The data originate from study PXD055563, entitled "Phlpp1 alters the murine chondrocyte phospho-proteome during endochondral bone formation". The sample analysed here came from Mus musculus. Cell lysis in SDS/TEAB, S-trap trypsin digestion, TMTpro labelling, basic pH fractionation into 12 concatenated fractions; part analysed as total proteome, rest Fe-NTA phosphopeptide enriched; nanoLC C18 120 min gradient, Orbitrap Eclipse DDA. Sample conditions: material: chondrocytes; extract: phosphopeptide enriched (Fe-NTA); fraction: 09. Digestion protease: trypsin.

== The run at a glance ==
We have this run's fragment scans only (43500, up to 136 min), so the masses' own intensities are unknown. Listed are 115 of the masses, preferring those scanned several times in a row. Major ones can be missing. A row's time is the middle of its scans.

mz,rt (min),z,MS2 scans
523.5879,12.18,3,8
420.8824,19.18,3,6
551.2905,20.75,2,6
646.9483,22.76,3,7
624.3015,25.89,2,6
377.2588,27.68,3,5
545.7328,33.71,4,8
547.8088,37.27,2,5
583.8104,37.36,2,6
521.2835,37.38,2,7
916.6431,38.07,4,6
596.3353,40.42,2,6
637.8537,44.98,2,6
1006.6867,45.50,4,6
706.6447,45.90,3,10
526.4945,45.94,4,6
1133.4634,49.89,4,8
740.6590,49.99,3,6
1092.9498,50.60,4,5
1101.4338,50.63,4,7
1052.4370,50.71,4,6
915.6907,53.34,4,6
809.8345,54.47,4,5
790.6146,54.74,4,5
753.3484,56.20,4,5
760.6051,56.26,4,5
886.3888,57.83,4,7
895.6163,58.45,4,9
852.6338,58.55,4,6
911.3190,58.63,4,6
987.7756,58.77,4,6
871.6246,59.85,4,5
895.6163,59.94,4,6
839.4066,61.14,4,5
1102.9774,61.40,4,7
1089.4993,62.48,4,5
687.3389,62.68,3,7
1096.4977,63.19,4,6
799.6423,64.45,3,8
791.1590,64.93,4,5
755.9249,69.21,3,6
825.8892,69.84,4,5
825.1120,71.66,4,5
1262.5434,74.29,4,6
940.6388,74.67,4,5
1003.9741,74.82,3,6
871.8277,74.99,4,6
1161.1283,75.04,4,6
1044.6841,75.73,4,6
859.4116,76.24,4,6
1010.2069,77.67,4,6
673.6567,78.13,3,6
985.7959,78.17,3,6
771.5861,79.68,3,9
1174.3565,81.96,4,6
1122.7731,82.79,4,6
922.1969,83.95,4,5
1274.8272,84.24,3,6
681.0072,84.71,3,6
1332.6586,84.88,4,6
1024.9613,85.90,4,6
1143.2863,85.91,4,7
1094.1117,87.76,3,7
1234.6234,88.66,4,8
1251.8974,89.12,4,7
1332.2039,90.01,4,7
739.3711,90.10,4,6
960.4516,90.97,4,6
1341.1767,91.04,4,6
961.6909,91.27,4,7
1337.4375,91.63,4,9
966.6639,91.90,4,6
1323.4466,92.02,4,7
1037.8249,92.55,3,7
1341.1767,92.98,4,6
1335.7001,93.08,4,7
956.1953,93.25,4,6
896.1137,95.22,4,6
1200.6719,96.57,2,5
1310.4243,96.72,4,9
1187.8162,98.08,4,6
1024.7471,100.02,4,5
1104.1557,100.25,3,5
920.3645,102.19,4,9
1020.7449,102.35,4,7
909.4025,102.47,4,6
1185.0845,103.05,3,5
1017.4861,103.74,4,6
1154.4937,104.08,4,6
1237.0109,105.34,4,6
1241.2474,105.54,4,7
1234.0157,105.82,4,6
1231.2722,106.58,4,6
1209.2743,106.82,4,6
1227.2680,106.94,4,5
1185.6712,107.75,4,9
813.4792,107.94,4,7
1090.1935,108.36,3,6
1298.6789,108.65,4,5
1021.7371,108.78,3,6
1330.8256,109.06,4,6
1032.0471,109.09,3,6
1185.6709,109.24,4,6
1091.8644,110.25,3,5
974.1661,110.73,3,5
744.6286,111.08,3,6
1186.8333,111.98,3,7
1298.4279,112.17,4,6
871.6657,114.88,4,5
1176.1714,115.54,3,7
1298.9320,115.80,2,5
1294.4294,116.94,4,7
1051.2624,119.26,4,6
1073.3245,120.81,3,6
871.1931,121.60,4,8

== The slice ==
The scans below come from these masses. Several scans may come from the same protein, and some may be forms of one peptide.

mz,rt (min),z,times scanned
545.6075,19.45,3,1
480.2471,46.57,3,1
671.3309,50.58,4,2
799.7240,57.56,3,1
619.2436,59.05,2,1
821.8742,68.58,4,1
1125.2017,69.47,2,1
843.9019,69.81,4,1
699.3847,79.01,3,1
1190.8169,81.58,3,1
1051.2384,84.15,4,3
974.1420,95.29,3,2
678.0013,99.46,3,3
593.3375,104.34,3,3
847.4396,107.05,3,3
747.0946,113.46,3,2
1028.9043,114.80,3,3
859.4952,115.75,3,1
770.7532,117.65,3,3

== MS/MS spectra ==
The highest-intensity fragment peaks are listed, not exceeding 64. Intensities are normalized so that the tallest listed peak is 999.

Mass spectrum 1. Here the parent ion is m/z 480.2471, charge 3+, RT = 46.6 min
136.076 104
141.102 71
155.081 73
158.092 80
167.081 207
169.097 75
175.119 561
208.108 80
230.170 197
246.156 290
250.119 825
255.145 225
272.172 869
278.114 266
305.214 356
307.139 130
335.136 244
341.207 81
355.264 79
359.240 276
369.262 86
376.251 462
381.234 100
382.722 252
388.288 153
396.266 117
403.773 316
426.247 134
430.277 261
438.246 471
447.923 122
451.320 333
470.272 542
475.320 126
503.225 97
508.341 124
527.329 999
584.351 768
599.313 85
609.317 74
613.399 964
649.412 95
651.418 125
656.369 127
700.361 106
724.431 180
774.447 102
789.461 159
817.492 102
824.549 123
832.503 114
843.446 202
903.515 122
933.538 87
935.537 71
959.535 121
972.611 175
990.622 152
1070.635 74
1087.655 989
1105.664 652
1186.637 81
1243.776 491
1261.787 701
Suggested sequence: (tmtpro)-AVS(ph)PTEPTPR - 95%
Protein: GATOR2 complex protein WDR59 (Wdr59, Q8C0M0)
Fragment matches: y1-NH3 = 158.092, y1 = 175.119, y2-NH3 = 255.145, y2 = 272.172, intact tag = 305.214, b1 = 376.251, y4 = 470.272, b2 = 475.320, y5 = 599.313, y6 = 700.361

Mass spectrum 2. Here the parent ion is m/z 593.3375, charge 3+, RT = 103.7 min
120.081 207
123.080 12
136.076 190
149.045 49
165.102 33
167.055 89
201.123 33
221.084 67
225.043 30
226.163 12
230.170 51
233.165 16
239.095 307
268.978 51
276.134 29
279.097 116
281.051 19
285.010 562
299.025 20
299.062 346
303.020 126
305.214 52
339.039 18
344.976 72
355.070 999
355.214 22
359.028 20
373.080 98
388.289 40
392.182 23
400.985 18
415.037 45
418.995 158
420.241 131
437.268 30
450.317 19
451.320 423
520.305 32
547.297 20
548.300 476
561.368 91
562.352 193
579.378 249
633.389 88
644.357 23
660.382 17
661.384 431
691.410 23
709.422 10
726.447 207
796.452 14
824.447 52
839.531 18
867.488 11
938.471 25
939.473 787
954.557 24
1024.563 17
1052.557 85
Suggested sequence: (tmtpro)-DQIYDIFQK(tmtpro) - 99%
Protein: Eukaryotic initiation factor 4A-I (Eif4a1, P60843)
Fragment matches: Imm-F = 120.081, Imm-Y = 136.076, y1²⁺ = 226.163, internal FQ = 276.134, internal YD = 279.097, intact tag = 305.214, y3-NH3²⁺ = 355.214, internal IYD = 392.182, b1 = 420.241, y1 = 451.320, a2 = 520.305, b2 = 548.300, y2-H2O = 561.368, y2-NH3 = 562.352, y2 = 579.378, a3 = 633.389, b3-NH3 = 644.357, b3 = 661.384, y3-NH3 = 709.422, y3 = 726.447, a4 = 796.452, b4 = 824.447, y4 = 839.531, b5 = 939.473, y5 = 954.557, a6 = 1024.563, b6 = 1052.557

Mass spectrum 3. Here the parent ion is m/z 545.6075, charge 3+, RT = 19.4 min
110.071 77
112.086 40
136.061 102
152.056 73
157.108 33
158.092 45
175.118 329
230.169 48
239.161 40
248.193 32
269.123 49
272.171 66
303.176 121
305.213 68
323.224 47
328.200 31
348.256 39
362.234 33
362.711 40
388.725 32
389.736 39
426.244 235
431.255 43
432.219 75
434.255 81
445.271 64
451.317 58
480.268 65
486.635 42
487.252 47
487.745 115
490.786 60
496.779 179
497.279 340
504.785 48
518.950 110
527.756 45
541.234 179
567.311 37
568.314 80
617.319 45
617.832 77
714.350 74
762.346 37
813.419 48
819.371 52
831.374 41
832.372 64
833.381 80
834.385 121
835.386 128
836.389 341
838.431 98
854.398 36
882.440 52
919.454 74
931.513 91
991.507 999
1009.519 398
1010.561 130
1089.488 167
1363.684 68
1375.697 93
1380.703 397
Suggested sequence: (tmtpro)-RGHS(ph)VGGAPEQR - 90%
Protein: Protein Atg16l2 (Atg16l2, Q6KAU8)
Fragment matches: Imm-H = 110.071, Imm-R-NH3 = 112.086, y1-H2O = 157.108, y1-NH3 = 158.092, y1 = 175.118, y2 = 303.176, intact tag = 305.213, b3²⁺ = 328.200, b4-H3PO4²⁺ = 362.711, y3 = 432.219, b8-H3PO4²⁺ = 504.785, b10-H3PO4²⁺ = 617.832, y7 = 714.350, y8 = 813.419, y9-H3PO4 = 882.440

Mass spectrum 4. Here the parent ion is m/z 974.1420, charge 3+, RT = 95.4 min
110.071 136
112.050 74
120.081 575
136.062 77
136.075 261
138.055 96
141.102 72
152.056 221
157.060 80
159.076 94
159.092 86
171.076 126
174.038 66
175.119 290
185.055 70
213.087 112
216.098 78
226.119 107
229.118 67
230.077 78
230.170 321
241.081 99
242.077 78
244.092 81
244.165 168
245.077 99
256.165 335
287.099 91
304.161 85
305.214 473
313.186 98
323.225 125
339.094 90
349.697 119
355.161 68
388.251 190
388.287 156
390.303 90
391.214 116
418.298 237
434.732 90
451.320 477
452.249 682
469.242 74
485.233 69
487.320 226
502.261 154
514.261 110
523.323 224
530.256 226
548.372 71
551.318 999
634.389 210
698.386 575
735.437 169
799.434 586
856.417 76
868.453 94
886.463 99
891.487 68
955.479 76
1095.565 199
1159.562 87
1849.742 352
Suggested sequence: (tmtpro)-M(ox)HLPSLPQEPTC(cam)C(cam)YSWLIDPR - 35%
Protein: Uncharacterized protein (9130230L23Rik, Q8CC80), if the peptide is right
Fragment matches: Imm-H = 110.071, Imm-Y = 136.075, Imm-W = 159.092, y1 = 175.119, b4-H2O²⁺ = 391.214, b5-H2O²⁺ = 434.732, b1 = 452.249, b4-CH4SO = 735.437, b4 = 799.434, b12²⁺ = 856.417, b5-H2O = 868.453, b5 = 886.463

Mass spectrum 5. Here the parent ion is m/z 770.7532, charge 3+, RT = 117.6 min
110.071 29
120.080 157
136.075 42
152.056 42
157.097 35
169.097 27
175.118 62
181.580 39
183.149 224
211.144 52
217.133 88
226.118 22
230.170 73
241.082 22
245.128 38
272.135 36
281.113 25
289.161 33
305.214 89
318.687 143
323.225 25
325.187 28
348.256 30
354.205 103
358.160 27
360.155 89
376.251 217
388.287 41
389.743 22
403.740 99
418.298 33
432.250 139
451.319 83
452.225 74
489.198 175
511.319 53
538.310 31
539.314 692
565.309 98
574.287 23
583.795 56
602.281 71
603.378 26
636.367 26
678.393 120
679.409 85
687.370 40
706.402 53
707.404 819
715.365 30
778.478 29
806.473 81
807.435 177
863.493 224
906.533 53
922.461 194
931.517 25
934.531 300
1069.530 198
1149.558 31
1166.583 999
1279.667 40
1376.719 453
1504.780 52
Suggested sequence: (tmtpro)-AYPAVGAPIPFDEILYNR - 99%
Protein: Collagen alpha-1(X) chain (Col10a1, Q05306)
Fragment matches: Imm-F = 120.080, Imm-Y = 136.075, internal VG = 157.097, internal PA = 169.097, y1 = 175.118, internal PI-CO = 183.149, internal PI = 211.144, internal PF-CO = 217.133, internal GAP = 226.118, internal PF = 245.128, y2-NH3 = 272.135, y2 = 289.161, intact tag = 305.214, internal PAVG = 325.187, a1 = 348.256, internal DEI = 358.160, internal PFD = 360.155, b1 = 376.251, y3 = 452.225, internal PFDE = 489.198, a2 = 511.319, b2 = 539.314, y4 = 565.309, y9²⁺ = 583.795, internal PFDEI = 602.281, b3 = 636.367, y5 = 678.393, a4 = 679.409, b4 = 707.404, internal PFDEIL = 715.365, a5 = 778.478, b5 = 806.473, y6 = 807.435, b6 = 863.493, a7 = 906.533, y7 = 922.461, b7 = 934.531, y8 = 1069.530, y9-NH3 = 1149.558, y9 = 1166.583, y10 = 1279.667, y11 = 1376.719, y13 = 1504.780

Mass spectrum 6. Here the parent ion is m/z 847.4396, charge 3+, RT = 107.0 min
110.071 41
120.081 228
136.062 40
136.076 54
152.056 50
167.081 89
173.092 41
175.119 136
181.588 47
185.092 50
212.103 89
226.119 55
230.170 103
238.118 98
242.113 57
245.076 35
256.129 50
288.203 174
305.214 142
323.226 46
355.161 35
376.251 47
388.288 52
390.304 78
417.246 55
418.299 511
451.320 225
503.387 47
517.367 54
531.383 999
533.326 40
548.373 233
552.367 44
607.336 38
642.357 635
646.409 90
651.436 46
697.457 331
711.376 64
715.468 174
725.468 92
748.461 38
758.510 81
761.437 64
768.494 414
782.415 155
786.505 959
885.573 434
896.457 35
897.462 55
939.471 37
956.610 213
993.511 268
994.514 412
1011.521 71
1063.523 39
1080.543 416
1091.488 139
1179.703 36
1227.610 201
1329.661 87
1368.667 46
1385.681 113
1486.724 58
Suggested sequence: (tmtpro)-LIPSAVATGTFSPNAS(ph)PGAEIR - 99%
Protein: Serine/threonine-protein kinase N1 (Pkn1, P70268)
Fragment matches: Imm-F = 120.081, internal PS-H2O = 167.081, internal AT = 173.092, y1 = 175.119, internal PS = 185.092, internal PN = 212.103, internal PGA = 226.119, internal PSA-H2O = 238.118, internal PSA = 256.129, y2 = 288.203, intact tag = 305.214, internal PGAE = 355.161, a1 = 390.304, y3 = 417.246, b1 = 418.299, a2 = 503.387, b2 = 531.383, y6 = 642.357, b4-H2O = 697.457, y7-H3PO4 = 711.376, b4 = 715.468, a5 = 758.510, b5-H2O = 768.494, y8-H3PO4 = 782.415, b5 = 786.505, b6 = 885.573, y9-H3PO4 = 896.457, b7 = 956.610, y10-H3PO4 = 993.511, y11-H3PO4 = 1080.543, y10 = 1091.488, y12-H3PO4 = 1227.610, y14-H3PO4 = 1385.681, y15-H3PO4 = 1486.724

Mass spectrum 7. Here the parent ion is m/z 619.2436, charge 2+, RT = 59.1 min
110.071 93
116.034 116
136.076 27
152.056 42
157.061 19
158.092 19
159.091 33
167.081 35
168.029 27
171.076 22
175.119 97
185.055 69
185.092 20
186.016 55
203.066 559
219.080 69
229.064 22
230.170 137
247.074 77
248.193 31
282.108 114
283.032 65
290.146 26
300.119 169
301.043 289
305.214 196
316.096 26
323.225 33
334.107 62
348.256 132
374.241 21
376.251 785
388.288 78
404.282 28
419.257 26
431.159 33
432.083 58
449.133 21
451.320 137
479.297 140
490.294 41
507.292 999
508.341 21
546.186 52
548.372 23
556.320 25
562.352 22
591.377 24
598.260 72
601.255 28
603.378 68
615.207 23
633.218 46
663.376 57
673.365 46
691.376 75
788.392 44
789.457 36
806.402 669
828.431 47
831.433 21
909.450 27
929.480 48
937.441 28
Suggested sequence: (tmtpro)-AMPSDMDS(ph) - 99%
Protein: Receptor expression-enhancing protein 4 (Reep4, Q8K072)
Fragment matches: internal PS-H2O = 167.081, internal PS = 185.092, y1 = 186.016, y2-H3PO4 = 203.066, internal DM-CO = 219.080, internal DM = 247.074, internal PSD-H2O = 282.108, y2-H2O = 283.032, internal PSD = 300.119, y2 = 301.043, intact tag = 305.214, y3-H3PO4 = 334.107, a1 = 348.256, b1 = 376.251, internal MPSD = 431.159, y3 = 432.083, y4-H3PO4 = 449.133, a2 = 479.297, b2 = 507.292, internal PSDMD = 546.186, y6-H3PO4 = 633.218, b4-H2O = 673.365, b4 = 691.376, b5-H2O = 788.392, b5 = 806.402, a6 = 909.450, b6 = 937.441

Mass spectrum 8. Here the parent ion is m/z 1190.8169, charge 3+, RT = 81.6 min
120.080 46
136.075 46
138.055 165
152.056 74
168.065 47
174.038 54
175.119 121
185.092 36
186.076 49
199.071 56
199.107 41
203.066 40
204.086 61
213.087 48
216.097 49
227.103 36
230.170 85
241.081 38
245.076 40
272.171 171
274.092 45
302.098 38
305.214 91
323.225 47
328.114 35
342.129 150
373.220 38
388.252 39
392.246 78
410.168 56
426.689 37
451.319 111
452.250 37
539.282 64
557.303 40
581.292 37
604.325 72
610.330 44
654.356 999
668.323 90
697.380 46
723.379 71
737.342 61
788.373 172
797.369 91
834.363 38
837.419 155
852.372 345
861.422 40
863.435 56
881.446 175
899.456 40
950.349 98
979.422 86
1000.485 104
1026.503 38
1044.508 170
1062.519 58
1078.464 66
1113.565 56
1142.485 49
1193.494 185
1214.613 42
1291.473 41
Suggested sequence: (tmtpro)-SM(ox)ES(ph)DPEDFSDETNTETLYGTS(ph)PPSTPR - 98%
Protein: Mitogen-activated protein kinase kinase kinase 4 (Map3k4, O08648)
Fragment matches: Imm-F = 120.080, Imm-Y = 136.075, y1 = 175.119, internal PS = 185.092, internal TP = 199.107, internal SD = 203.066, internal DP = 213.087, internal TN = 216.097, internal PE = 227.103, internal ED = 245.076, y2 = 272.171, intact tag = 305.214, internal DPE = 342.129, y3 = 373.220, b1 = 392.246, b2 = 539.282, y5 = 557.303, b3-CH4SO = 604.325, y6 = 654.356, b3 = 668.323, y7-H3PO4 = 723.379, b4-H3PO4 = 737.342, b5-H3PO4 = 852.372, y9-H3PO4 = 881.446, b5 = 950.349, y9 = 979.422, y10-H3PO4 = 1044.508, b7-H3PO4 = 1078.464, y10 = 1142.485, b8-H3PO4 = 1193.494, b8 = 1291.473

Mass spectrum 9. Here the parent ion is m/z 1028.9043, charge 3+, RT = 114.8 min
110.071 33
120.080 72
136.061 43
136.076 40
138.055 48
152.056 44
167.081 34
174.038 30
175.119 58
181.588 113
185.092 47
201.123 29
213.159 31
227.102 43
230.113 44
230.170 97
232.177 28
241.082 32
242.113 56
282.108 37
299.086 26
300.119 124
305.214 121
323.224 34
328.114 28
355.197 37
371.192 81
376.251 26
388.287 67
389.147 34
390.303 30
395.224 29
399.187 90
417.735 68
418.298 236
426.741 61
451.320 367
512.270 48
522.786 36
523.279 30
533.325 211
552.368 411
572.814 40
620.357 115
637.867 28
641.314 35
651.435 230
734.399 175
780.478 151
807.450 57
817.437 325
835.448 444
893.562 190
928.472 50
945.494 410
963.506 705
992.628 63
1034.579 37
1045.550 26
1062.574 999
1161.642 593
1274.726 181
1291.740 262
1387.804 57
Suggested sequence: (tmtpro)-LN(deam)SNTQVVLLSATM(ox)PSDVLEVTK(tmtpro) - 99%
Protein: Eukaryotic initiation factor 4A-I (Eif4a1, P60843)
Fragment matches: internal PS-H2O = 167.081, internal PS = 185.092, internal LS = 201.123, internal VL = 213.159, internal TQ = 230.113, internal PSD-H2O = 282.108, internal PSD = 300.119, intact tag = 305.214, a1 = 390.303, internal PSDV = 399.187, b1 = 418.298, y1 = 451.320, internal PSDVL = 512.270, b2 = 533.325, y2 = 552.368, b3 = 620.357, y9-NH3²⁺ = 637.867, internal PSDVLE = 641.314, y3 = 651.435, b4 = 734.399, y4 = 780.478, a5 = 807.450, b5-H2O = 817.437, b5 = 835.448, y5 = 893.562, b6-H2O = 945.494, b6 = 963.506, y6 = 992.628, a7 = 1034.579, b7-NH3 = 1045.550, b7 = 1062.574, b8 = 1161.642, b9 = 1274.726, y9 = 1291.740, b10 = 1387.804

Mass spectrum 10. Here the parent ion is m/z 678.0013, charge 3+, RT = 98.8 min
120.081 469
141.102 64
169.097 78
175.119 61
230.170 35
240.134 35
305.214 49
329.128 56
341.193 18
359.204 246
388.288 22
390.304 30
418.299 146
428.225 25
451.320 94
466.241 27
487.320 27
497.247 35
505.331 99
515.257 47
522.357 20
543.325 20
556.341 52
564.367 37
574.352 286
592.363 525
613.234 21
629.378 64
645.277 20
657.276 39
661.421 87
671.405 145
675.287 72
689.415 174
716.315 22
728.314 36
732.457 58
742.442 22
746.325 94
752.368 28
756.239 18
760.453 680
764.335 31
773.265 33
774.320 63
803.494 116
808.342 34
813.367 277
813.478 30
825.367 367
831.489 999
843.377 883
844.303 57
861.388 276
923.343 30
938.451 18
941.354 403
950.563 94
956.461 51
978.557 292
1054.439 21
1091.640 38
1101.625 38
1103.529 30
Suggested sequence: (tmtpro)-LSSPAAFLPAC(cam)SS(ph)PSR - 90%; else (tmtpro)-LSSPAAFLPAC(cam)S(ph)SPSR - 5%
Protein: C2 domain-containing protein 5 (C2cd5, Q7TPS5)
Fragment matches for the leading candidate: Imm-F = 120.081, internal PA-CO = 141.102, internal PA = 169.097, y1 = 175.119, internal PAA = 240.134, intact tag = 305.214, internal PAC(cam) = 329.128, y3-H2O = 341.193, y3 = 359.204, a1 = 390.304, b1 = 418.299, y4-H3PO4 = 428.225, b2-H2O = 487.320, b2 = 505.331, y5-H3PO4 = 515.257, a3 = 564.367, b3-H2O = 574.352, b3 = 592.363, y5 = 613.234, a4 = 661.421, b4-H2O = 671.405, y6-H3PO4 = 675.287, b4 = 689.415, a5 = 732.457, b5-H2O = 742.442, y7-H3PO4 = 746.325, y6-NH3 = 756.239, b5 = 760.453, y14²⁺ = 764.335, y6 = 773.265, a6 = 803.494, b6-H2O = 813.478, b6 = 831.489, y8-H3PO4 = 843.377, y7 = 844.303, y8-H2O = 923.343, y8 = 941.354, a7 = 950.563, y9-H3PO4 = 956.461, b7 = 978.557, y9 = 1054.439, b8 = 1091.640, y10-H3PO4 = 1103.529

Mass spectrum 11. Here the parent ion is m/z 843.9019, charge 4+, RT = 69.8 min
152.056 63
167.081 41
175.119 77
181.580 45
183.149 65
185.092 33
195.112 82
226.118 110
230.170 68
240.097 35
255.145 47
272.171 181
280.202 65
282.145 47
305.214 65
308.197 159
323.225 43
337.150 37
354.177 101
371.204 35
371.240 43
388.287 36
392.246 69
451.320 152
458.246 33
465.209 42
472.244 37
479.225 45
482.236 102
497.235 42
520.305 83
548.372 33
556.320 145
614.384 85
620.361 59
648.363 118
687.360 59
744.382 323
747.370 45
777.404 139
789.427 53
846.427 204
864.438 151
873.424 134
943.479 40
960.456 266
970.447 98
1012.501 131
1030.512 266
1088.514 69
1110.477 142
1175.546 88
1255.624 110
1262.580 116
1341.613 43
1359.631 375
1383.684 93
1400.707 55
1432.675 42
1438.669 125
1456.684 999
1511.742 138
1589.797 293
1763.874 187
Suggested sequence: (tmtpro)-SQQESPS(ph)PQQQPPLPPSSQSEGMGQVPR - 55%; else (tmtpro)-SQQES(ph)PSPQQQPPLPPSSQSEGMGQVPR - 40%
Protein: Nuclear receptor corepressor 1 (Ncor1, Q60974)
Fragment matches for the leading candidate: internal SP-H2O = 167.081, y1 = 175.119, internal SP = 185.092, internal PP = 195.112, internal PQ = 226.118, y2-NH3 = 255.145, y2 = 272.171, internal PPS = 282.145, intact tag = 305.214, internal PPL = 308.197, internal PQQ = 354.177, y3 = 371.240, b1 = 392.246, internal PQQQ = 482.236, internal PPSSQ = 497.235, b2 = 520.305, y5 = 556.320, b3 = 648.363, y6 = 687.360, y7 = 744.382, b4 = 777.404, b5-H2O = 846.427, b5 = 864.438, y8 = 873.424, b6-H2O = 943.479, y9 = 960.456, b7-H3PO4 = 1030.512, y10 = 1088.514, b7-H2O = 1110.477, y11 = 1175.546, b9-H3PO4 = 1255.624, y12 = 1262.580, y13-H2O = 1341.613, y13 = 1359.631, b10-H3PO4 = 1383.684, y14-H2O = 1438.669, y14 = 1456.684, b11-H3PO4 = 1511.742, y17 = 1763.874

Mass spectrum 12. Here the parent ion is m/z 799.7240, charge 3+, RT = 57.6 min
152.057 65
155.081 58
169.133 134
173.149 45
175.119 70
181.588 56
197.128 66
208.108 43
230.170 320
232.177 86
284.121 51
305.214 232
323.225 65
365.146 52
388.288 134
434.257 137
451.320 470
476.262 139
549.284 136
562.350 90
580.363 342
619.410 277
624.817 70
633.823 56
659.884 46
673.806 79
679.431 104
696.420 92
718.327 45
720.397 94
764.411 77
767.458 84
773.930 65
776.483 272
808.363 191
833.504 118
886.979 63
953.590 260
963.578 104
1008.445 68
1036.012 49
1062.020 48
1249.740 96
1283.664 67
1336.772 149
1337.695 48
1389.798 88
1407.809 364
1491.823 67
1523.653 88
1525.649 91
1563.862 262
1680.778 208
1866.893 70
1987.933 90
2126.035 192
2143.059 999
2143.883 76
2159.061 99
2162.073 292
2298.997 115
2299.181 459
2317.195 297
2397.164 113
Suggested sequence: (tmtpro)-EDSGDAETQAFRS(ph)PAK(tmtpro) - 85%
Protein: Bromodomain-containing protein 7 (Brd7, O88665)
Fragment matches: intact tag = 305.214, b1 = 434.257, y1 = 451.320, b2 = 549.284, y3 = 619.410, b5 = 808.363, b7 = 1008.445, y11-H3PO4 = 1491.823, b13-H3PO4 = 1680.778, prec = 2397.164

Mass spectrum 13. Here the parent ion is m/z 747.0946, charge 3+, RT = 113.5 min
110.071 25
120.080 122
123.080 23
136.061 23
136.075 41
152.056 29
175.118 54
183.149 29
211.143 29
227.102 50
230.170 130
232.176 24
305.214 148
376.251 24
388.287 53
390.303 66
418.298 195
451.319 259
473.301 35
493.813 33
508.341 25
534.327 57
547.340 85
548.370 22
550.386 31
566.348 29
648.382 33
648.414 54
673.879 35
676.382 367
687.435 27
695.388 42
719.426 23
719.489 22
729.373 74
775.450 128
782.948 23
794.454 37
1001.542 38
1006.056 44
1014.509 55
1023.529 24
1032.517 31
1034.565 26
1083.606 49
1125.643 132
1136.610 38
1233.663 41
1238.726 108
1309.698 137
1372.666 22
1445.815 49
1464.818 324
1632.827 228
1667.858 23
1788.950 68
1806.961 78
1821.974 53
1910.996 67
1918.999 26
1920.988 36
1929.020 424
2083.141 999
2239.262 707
Suggested sequence: (tmtpro)-LEEVLAIRT(ph)IHEK(tmtpro) - 90%
Protein: Cytoplasmic dynein 2 heavy chain 1 (Dync2h1, Q45VK7)
Fragment matches: Imm-H = 110.071, intact tag = 305.214, a1 = 390.303, b1 = 418.298, y1 = 451.319, b2 = 547.340, a3 = 648.382, b3 = 676.382, b4 = 775.450, y9 = 1464.818, b12 = 1788.950, y12 = 1821.974, prec = 2239.262

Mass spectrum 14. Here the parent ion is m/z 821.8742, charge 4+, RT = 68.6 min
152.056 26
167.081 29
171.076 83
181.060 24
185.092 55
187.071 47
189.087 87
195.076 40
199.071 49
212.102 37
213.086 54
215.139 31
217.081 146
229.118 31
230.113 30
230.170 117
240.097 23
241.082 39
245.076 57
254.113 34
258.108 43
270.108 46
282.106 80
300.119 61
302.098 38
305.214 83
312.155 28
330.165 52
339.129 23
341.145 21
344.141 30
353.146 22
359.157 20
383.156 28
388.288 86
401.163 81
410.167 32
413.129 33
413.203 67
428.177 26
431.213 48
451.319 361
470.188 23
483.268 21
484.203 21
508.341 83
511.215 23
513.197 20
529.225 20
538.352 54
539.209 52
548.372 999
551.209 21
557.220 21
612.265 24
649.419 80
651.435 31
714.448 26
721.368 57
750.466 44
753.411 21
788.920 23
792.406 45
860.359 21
Suggested sequence: unidentified

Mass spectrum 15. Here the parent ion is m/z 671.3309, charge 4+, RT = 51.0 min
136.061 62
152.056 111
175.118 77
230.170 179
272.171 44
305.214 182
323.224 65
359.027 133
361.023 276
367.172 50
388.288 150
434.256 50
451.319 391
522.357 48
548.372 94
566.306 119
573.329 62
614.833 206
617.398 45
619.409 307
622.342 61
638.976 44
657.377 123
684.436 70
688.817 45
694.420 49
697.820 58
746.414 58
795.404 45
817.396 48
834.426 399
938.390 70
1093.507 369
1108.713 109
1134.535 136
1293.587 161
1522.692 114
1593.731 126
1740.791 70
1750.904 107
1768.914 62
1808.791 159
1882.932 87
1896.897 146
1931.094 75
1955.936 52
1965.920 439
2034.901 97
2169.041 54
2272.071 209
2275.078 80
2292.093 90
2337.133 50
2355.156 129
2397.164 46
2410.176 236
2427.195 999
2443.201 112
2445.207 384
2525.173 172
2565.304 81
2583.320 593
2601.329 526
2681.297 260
Relative to scan 12, the neutral mass is about 285.14 Da heavier. Shared peaks include scan 12's b1, y1 and y3. Moved by the same mass: that scan's b2 to 834.426 (b4 here), b5 to 1093.507 (b7 here), b7 to 1293.587 (b9 here).
Suggested sequence: (tmtpro)-EREDSGDAETQAFRS(ph)PAK(tmtpro) - 99%
Protein: Bromodomain-containing protein 7 (Brd7, O88665)
Fragment matches: intact tag = 305.214, b1 = 434.256, y1 = 451.319, y2 = 522.357, b2-NH3 = 573.329, y3 = 619.409, b10-H2O²⁺ = 688.817, b10²⁺ = 697.820, y11-H3PO4²⁺ = 746.414, y11²⁺ = 795.404, b4-NH3 = 817.396, b4 = 834.426, b7 = 1093.507, b9 = 1293.587, b11 = 1522.692, b12 = 1593.731, b13 = 1740.791, y14-H3PO4 = 1750.904, b14 = 1896.897, b15-H3PO4 = 1965.920

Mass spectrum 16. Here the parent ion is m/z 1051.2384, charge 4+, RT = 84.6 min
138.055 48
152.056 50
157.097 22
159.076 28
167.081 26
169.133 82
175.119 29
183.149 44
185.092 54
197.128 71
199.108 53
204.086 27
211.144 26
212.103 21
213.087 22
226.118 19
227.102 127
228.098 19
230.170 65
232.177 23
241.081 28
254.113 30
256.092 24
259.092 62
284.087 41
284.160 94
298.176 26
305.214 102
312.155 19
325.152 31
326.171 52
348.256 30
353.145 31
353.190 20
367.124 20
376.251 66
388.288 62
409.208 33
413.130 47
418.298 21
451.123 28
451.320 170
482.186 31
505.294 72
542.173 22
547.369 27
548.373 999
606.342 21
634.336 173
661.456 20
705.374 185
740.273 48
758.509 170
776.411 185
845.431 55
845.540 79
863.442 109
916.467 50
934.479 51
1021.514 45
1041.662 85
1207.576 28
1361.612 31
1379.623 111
Suggested sequence: (tmtpro)-AEEAASASADGDPS(ph)GEEEEPEVTSSDTGAPVSPLPK(tmtpro) - 25%; else (tmtpro)-AEEAASASADGDPSGEEEEPEVTSS(ph)DTGAPVSPLPK(tmtpro) - 20%; else (tmtpro)-AEEAASASADGDPSGEEEEPEVTS(ph)SDTGAPVSPLPK(tmtpro) - 20%; else (tmtpro)-AEEAASASADGDPSGEEEEPEVT(ph)SSDTGAPVSPLPK(tmtpro) - 10%
Protein: Dystrophia myotonica WD repeat-containing protein (Dmwd, Q08274), if the peptide is right
Fragment matches for the leading candidate: internal SP-CO = 157.097, internal AS = 159.076, internal SP-H2O = 167.081, internal PV-CO = 169.133, internal PL-CO = 183.149, internal SP = 185.092, internal PV = 197.128, internal EP-CO = 199.108, internal PL = 211.144, internal DP = 213.087, internal GAP = 226.118, internal EP = 227.102, internal EE-H2O = 241.081, internal EE = 259.092, internal PVS = 284.160, internal SPL = 298.176, intact tag = 305.214, internal PEV = 326.171, a1 = 348.256, b1 = 376.251, internal PS(ph)GE = 451.123, y1 = 451.320, b2 = 505.294, y2 = 548.373, a3 = 606.342, b3 = 634.336, y3 = 661.456, b4 = 705.374, y4 = 758.509, b5 = 776.411, b6-H2O = 845.431, y5 = 845.540, b6 = 863.442, b7-H2O = 916.467, b7 = 934.479, b8 = 1021.514, y7 = 1041.662, b10 = 1207.576, b12-H2O = 1361.612, b12 = 1379.623

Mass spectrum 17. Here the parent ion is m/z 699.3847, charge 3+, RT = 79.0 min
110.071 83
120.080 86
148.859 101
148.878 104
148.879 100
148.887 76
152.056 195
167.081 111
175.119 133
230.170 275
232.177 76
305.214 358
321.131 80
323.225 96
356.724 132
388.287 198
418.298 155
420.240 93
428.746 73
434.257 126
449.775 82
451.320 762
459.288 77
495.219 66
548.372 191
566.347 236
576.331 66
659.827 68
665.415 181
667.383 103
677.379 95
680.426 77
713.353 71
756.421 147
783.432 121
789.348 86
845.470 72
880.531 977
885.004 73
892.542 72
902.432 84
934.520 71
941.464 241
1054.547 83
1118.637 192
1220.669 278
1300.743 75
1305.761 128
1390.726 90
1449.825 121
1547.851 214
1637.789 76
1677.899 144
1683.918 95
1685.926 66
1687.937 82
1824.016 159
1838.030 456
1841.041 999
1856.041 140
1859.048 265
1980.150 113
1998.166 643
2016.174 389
Suggested sequence: (tmtpro)-PGPRVS(ph)PENLVDK(tmtpro) - 99%
Protein: Nuclear receptor corepressor 1 (Ncor1, Q60974)
Fragment matches: intact tag = 305.214, b4²⁺ = 356.724, y1 = 451.320, b2 = 459.288, y2 = 566.347, b9²⁺ = 659.827, y3 = 665.415, b10-H3PO4²⁺ = 667.383, b6-H3PO4 = 880.531, y5 = 892.542, y7 = 1118.637, b9-H3PO4 = 1220.669, b12-H3PO4 = 1547.851

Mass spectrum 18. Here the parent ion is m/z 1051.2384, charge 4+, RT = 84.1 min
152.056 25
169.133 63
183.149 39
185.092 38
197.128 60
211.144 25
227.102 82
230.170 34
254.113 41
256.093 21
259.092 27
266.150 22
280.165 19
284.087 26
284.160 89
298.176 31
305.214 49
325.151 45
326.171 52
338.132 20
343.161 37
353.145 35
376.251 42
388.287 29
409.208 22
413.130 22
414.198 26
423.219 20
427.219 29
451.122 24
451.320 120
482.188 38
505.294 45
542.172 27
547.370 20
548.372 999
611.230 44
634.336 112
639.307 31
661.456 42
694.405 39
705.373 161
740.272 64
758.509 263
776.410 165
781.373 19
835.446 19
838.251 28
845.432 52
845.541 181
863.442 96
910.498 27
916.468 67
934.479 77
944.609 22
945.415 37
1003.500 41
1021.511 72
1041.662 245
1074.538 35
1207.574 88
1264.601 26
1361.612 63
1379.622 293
Suggested sequence: (tmtpro)-AEEAASASADGDPS(ph)GEEEEPEVTSSDTGAPVSPLPK(tmtpro) - 25%; else (tmtpro)-AEEAASASADGDPSGEEEEPEVTSS(ph)DTGAPVSPLPK(tmtpro) - 25%; else (tmtpro)-AEEAASASADGDPSGEEEEPEVTS(ph)SDTGAPVSPLPK(tmtpro) - 25%; else (tmtpro)-AEEAASASADGDPSGEEEEPEVT(ph)SSDTGAPVSPLPK(tmtpro) - 10%
Protein: Dystrophia myotonica WD repeat-containing protein (Dmwd, Q08274)
Fragment matches for the leading candidate: internal PV-CO = 169.133, internal PL-CO = 183.149, internal SP = 185.092, internal PV = 197.128, internal PL = 211.144, internal EP = 227.102, internal EE = 259.092, internal PVS-H2O = 266.150, internal SPL-H2O = 280.165, internal PVS = 284.160, internal SPL = 298.176, intact tag = 305.214, internal PEV = 326.171, b1 = 376.251, internal PEVT = 427.219, internal PS(ph)GE = 451.122, y1 = 451.320, b2 = 505.294, y2 = 548.372, b3 = 634.336, y3 = 661.456, b4 = 705.373, y4 = 758.509, b5 = 776.410, a6 = 835.446, b6-H2O = 845.432, y5 = 845.541, b6 = 863.442, b7-H2O = 916.468, b7 = 934.479, y6 = 944.609, b8-H2O = 1003.500, b8 = 1021.511, y7 = 1041.662, b9-H2O = 1074.538, b10 = 1207.574, b11 = 1264.601, b12-H2O = 1361.612, b12 = 1379.622

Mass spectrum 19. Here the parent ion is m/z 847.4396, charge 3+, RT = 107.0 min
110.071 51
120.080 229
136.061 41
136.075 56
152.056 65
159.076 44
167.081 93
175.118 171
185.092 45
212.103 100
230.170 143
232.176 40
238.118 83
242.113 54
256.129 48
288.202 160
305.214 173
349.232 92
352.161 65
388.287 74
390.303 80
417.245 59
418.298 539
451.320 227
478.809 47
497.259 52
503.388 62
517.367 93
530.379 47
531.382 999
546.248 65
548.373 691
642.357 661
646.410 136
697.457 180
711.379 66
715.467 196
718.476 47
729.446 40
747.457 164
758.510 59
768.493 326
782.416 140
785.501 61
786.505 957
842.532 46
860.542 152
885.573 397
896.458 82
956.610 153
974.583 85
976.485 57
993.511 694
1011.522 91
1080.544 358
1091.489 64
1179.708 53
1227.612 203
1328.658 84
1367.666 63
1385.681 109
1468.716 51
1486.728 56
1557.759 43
The same precursor as scan 6 and at about the same time. Shared peaks include scan 6's b5, b6, b7, y1, y2, y3, y6 and y10.
Suggested sequence: (tmtpro)-LIPSAVATGTFSPNAS(ph)PGAEIR - 99%
Protein: Serine/threonine-protein kinase N1 (Pkn1, P70268)
Fragment matches: Imm-F = 120.080, internal SA = 159.076, internal PS-H2O = 167.081, y1 = 175.118, internal PS = 185.092, internal PN = 212.103, internal PSA-H2O = 238.118, internal PSA = 256.129, y2 = 288.202, intact tag = 305.214, a1 = 390.303, y3 = 417.245, b1 = 418.298, y10-H3PO4²⁺ = 497.259, a2 = 503.388, b2 = 531.382, y10²⁺ = 546.248, y6 = 642.357, b4-H2O = 697.457, y7-H3PO4 = 711.379, b4 = 715.467, a5 = 758.510, b5-H2O = 768.493, y8-H3PO4 = 782.416, b5 = 786.505, b6 = 885.573, y9-H3PO4 = 896.458, b7 = 956.610, y10-H3PO4 = 993.511, y11-H3PO4 = 1080.544, y10 = 1091.489, y12-H3PO4 = 1227.612, y13-H3PO4 = 1328.658, y14-H3PO4 = 1385.681, y15-H3PO4 = 1486.728, y16-H3PO4 = 1557.759

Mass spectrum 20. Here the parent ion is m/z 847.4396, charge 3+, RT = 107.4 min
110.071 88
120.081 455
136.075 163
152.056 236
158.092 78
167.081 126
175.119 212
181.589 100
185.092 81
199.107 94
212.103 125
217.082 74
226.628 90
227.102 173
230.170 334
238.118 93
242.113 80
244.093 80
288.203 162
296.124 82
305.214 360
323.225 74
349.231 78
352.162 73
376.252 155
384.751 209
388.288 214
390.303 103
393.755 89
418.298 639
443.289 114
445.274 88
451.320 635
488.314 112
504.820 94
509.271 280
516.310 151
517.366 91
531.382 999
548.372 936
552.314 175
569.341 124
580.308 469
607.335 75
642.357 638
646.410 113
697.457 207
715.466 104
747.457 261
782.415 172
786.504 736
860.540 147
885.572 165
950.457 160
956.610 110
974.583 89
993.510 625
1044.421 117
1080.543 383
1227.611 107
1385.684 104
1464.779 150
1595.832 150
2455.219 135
Same precursor as scan 6 and at about the same time. Recurring here: scan 6's b2, b4, b5, b6, b7, y1, y2 and y6.
Suggested sequence: (tmtpro)-LIPSAVATGTFSPNAS(ph)PGAEIR - 99%
Protein: Serine/threonine-protein kinase N1 (Pkn1, P70268)
Fragment matches: Imm-F = 120.081, y1-NH3 = 158.092, internal PS-H2O = 167.081, y1 = 175.119, internal PS = 185.092, internal PN = 212.103, y2 = 288.203, intact tag = 305.214, a1 = 390.303, b1 = 418.298, b2 = 531.382, y6 = 642.357, b4-H2O = 697.457, b4 = 715.466, y8-H3PO4 = 782.415, b5 = 786.504, b6 = 885.572, b7 = 956.610, y10-H3PO4 = 993.510, y11-H3PO4 = 1080.543, y12-H3PO4 = 1227.611, y14-H3PO4 = 1385.684

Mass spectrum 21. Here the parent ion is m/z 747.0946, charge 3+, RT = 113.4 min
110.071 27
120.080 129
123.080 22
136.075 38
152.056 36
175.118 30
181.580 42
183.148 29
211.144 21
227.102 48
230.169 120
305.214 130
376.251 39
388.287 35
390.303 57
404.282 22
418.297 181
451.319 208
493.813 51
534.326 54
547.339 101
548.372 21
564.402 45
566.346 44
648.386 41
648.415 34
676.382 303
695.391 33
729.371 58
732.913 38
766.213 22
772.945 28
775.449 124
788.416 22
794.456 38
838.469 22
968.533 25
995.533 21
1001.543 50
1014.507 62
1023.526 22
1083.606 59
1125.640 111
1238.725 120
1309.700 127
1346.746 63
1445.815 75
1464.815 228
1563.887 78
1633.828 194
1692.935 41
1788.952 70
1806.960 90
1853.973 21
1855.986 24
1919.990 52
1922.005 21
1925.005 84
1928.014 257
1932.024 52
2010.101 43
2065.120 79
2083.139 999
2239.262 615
The same precursor as scan 13 and at about the same time. The peaks in common include that scan's b1, b2, b3, b4, b12, y1 and y9.
Suggested sequence: (tmtpro)-LEEVLAIRT(ph)IHEK(tmtpro) - 90%
Protein: Cytoplasmic dynein 2 heavy chain 1 (Dync2h1, Q45VK7)
Fragment matches: Imm-H = 110.071, intact tag = 305.214, a1 = 390.303, b1 = 418.297, y1 = 451.319, b2 = 547.339, a3 = 648.386, b3 = 676.382, y9²⁺ = 732.913, b4 = 775.449, y9 = 1464.815, y10 = 1563.887, y11 = 1692.935, b12 = 1788.952, prec = 2239.262

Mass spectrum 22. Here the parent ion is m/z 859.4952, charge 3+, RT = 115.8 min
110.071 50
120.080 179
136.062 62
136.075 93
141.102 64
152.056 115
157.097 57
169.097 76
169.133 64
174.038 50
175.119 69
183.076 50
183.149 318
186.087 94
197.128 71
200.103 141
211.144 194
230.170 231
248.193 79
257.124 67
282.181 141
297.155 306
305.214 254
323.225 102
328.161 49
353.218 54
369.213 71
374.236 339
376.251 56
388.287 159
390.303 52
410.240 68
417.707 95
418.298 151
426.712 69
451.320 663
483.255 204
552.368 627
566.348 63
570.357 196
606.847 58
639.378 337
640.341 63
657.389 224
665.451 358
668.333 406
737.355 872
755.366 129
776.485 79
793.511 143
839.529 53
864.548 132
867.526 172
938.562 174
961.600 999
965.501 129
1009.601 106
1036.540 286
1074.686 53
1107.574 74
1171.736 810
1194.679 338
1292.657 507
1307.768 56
Suggested sequence: (tmtpro)-S(ph)PVSPLAAQGIPLPAQLTK(tmtpro) - 99%
Protein: BTB/POZ domain-containing protein KCTD15 (Kctd15, Q8K0E1)
Fragment matches: internal PA-CO = 141.102, internal PA = 169.097, internal PV-CO = 169.133, internal PL-CO = 183.149, internal QG = 186.087, internal PV = 197.128, internal AQ = 200.103, internal PL = 211.144, internal AQG = 257.124, internal PLA = 282.181, internal PAQ = 297.155, intact tag = 305.214, internal AAQG = 328.161, internal PLAA = 353.218, internal SPLA = 369.213, internal LPAQ = 410.240, y1 = 451.320, y2 = 552.368, b3-H3PO4 = 570.357, a3 = 640.341, b4-H3PO4 = 657.389, y3 = 665.451, b3 = 668.333, b4-H2O = 737.355, b4 = 755.366, y4-NH3 = 776.485, y4 = 793.511, y5 = 864.548, b6-H3PO4 = 867.526, b7-H3PO4 = 938.562, y6 = 961.600, b6 = 965.501, b8-H3PO4 = 1009.601, b7 = 1036.540, y7 = 1074.686, b8 = 1107.574, y8 = 1171.736, b10-H3PO4 = 1194.679, b10 = 1292.657, b11-H3PO4 = 1307.768

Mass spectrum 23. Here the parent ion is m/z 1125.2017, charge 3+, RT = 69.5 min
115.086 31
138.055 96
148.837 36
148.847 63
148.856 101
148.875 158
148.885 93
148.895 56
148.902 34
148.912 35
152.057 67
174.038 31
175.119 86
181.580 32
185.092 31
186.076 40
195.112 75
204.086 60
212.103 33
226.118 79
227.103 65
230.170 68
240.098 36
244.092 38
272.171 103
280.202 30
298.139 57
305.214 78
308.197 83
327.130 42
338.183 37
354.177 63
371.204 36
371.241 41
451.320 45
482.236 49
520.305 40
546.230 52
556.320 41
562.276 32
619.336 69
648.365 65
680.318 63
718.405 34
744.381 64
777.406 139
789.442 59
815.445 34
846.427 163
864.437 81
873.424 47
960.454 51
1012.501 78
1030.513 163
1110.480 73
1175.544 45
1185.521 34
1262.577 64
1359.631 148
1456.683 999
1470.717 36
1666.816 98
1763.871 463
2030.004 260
Suggested sequence: (tmtpro)-SQQESPS(ph)PQQQPPLPPSSQSEGMGQVPR selected as M+1 - 85%; else (tmtpro)-SQQES(ph)PSPQQQPPLPPSSQSEGMGQVPR selected as M+1 - 15%
Protein: Nuclear receptor corepressor 1 (Ncor1, Q60974)
Fragment matches for the leading candidate: y1 = 175.119, internal SP = 185.092, internal PP = 195.112, internal PQ = 226.118, y2 = 272.171, intact tag = 305.214, internal PPL = 308.197, internal PQQ = 354.177, y3 = 371.241, internal PQQQ = 482.236, b2 = 520.305, y5 = 556.320, b3 = 648.365, y13²⁺ = 680.318, y7 = 744.381, b4 = 777.406, b5-H2O = 846.427, b5 = 864.437, y8 = 873.424, y9 = 960.454, b7-H3PO4 = 1030.513, b7-H2O = 1110.480, y11 = 1175.544, y12 = 1262.577, y13 = 1359.631, y14 = 1456.683, y16 = 1666.816, y17 = 1763.871

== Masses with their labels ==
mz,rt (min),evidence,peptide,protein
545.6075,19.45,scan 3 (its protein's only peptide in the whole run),(tmtpro)-RGHS(ph)VGGAPEQR,Atg16l2 (rests on one peptide)
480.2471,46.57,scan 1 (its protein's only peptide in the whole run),(tmtpro)-AVS(ph)PTEPTPR,Wdr59 (rests on one peptide)
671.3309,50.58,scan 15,(tmtpro)-EREDSGDAETQAFRS(ph)PAK(tmtpro),Brd7
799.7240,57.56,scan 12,(tmtpro)-EDSGDAETQAFRS(ph)PAK(tmtpro),Brd7
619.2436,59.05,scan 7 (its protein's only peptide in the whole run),(tmtpro)-AMPSDMDS(ph),Reep4 (rests on one peptide)
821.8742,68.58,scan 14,unlabelled,-
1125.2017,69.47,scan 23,(tmtpro)-SQQESPS(ph)PQQQPPLPPSSQSEGMGQVPR selected as M+1 (site uncertain),Ncor1
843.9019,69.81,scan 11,(tmtpro)-SQQESPS(ph)PQQQPPLPPSSQSEGMGQVPR (site uncertain),Ncor1
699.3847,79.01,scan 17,(tmtpro)-PGPRVS(ph)PENLVDK(tmtpro),Ncor1
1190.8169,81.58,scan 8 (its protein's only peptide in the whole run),(tmtpro)-SM(ox)ES(ph)DPEDFSDETNTETLYGTS(ph)PPSTPR,Map3k4 (rests on one peptide)
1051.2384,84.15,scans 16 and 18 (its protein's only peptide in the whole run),(tmtpro)-AEEAASASADGDPS(ph)GEEEEPEVTSSDTGAPVSPLPK(tmtpro) (site uncertain),Dmwd (rests on one peptide)
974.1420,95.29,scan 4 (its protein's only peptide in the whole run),(tmtpro)-M(ox)HLPSLPQEPTC(cam)C(cam)YSWLIDPR (only a guess),"Uncharacterized protein (Q8CC80), if the peptide is right (rests on one peptide)"
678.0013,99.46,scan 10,(tmtpro)-LSSPAAFLPAC(cam)SS(ph)PSR (site uncertain),C2cd5
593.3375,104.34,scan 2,(tmtpro)-DQIYDIFQK(tmtpro),Eif4a1
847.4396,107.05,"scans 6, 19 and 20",(tmtpro)-LIPSAVATGTFSPNAS(ph)PGAEIR,Pkn1
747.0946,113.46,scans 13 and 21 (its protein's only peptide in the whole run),(tmtpro)-LEEVLAIRT(ph)IHEK(tmtpro),Dync2h1 (rests on one peptide)
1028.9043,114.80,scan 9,(tmtpro)-LN(deam)SNTQVVLLSATM(ox)PSDVLEVTK(tmtpro),Eif4a1
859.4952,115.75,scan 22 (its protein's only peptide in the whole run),(tmtpro)-S(ph)PVSPLAAQGIPLPAQLTK(tmtpro),Kctd15 (rests on one peptide)
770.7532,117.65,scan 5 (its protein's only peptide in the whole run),(tmtpro)-AYPAVGAPIPFDEILYNR,Col10a1 (rests on one peptide)

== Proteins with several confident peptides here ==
- Scans 2 and 9: 2 peptides of Eukaryotic initiation factor 4A-I (Eif4a1, P60843). These scans cover residues 194-225 of its 406 residues.
- Scans 11, 17 and 23: 2 peptides of Nuclear receptor corepressor 1 (Ncor1, Q60974). These scans cover residues 2035-2062 and 2129-2141 of its 2453 residues.
- Scans 12 and 15: 2 peptides of Bromodomain-containing protein 7 (Brd7, O88665). These scans cover residues 275-292 of its 651 residues.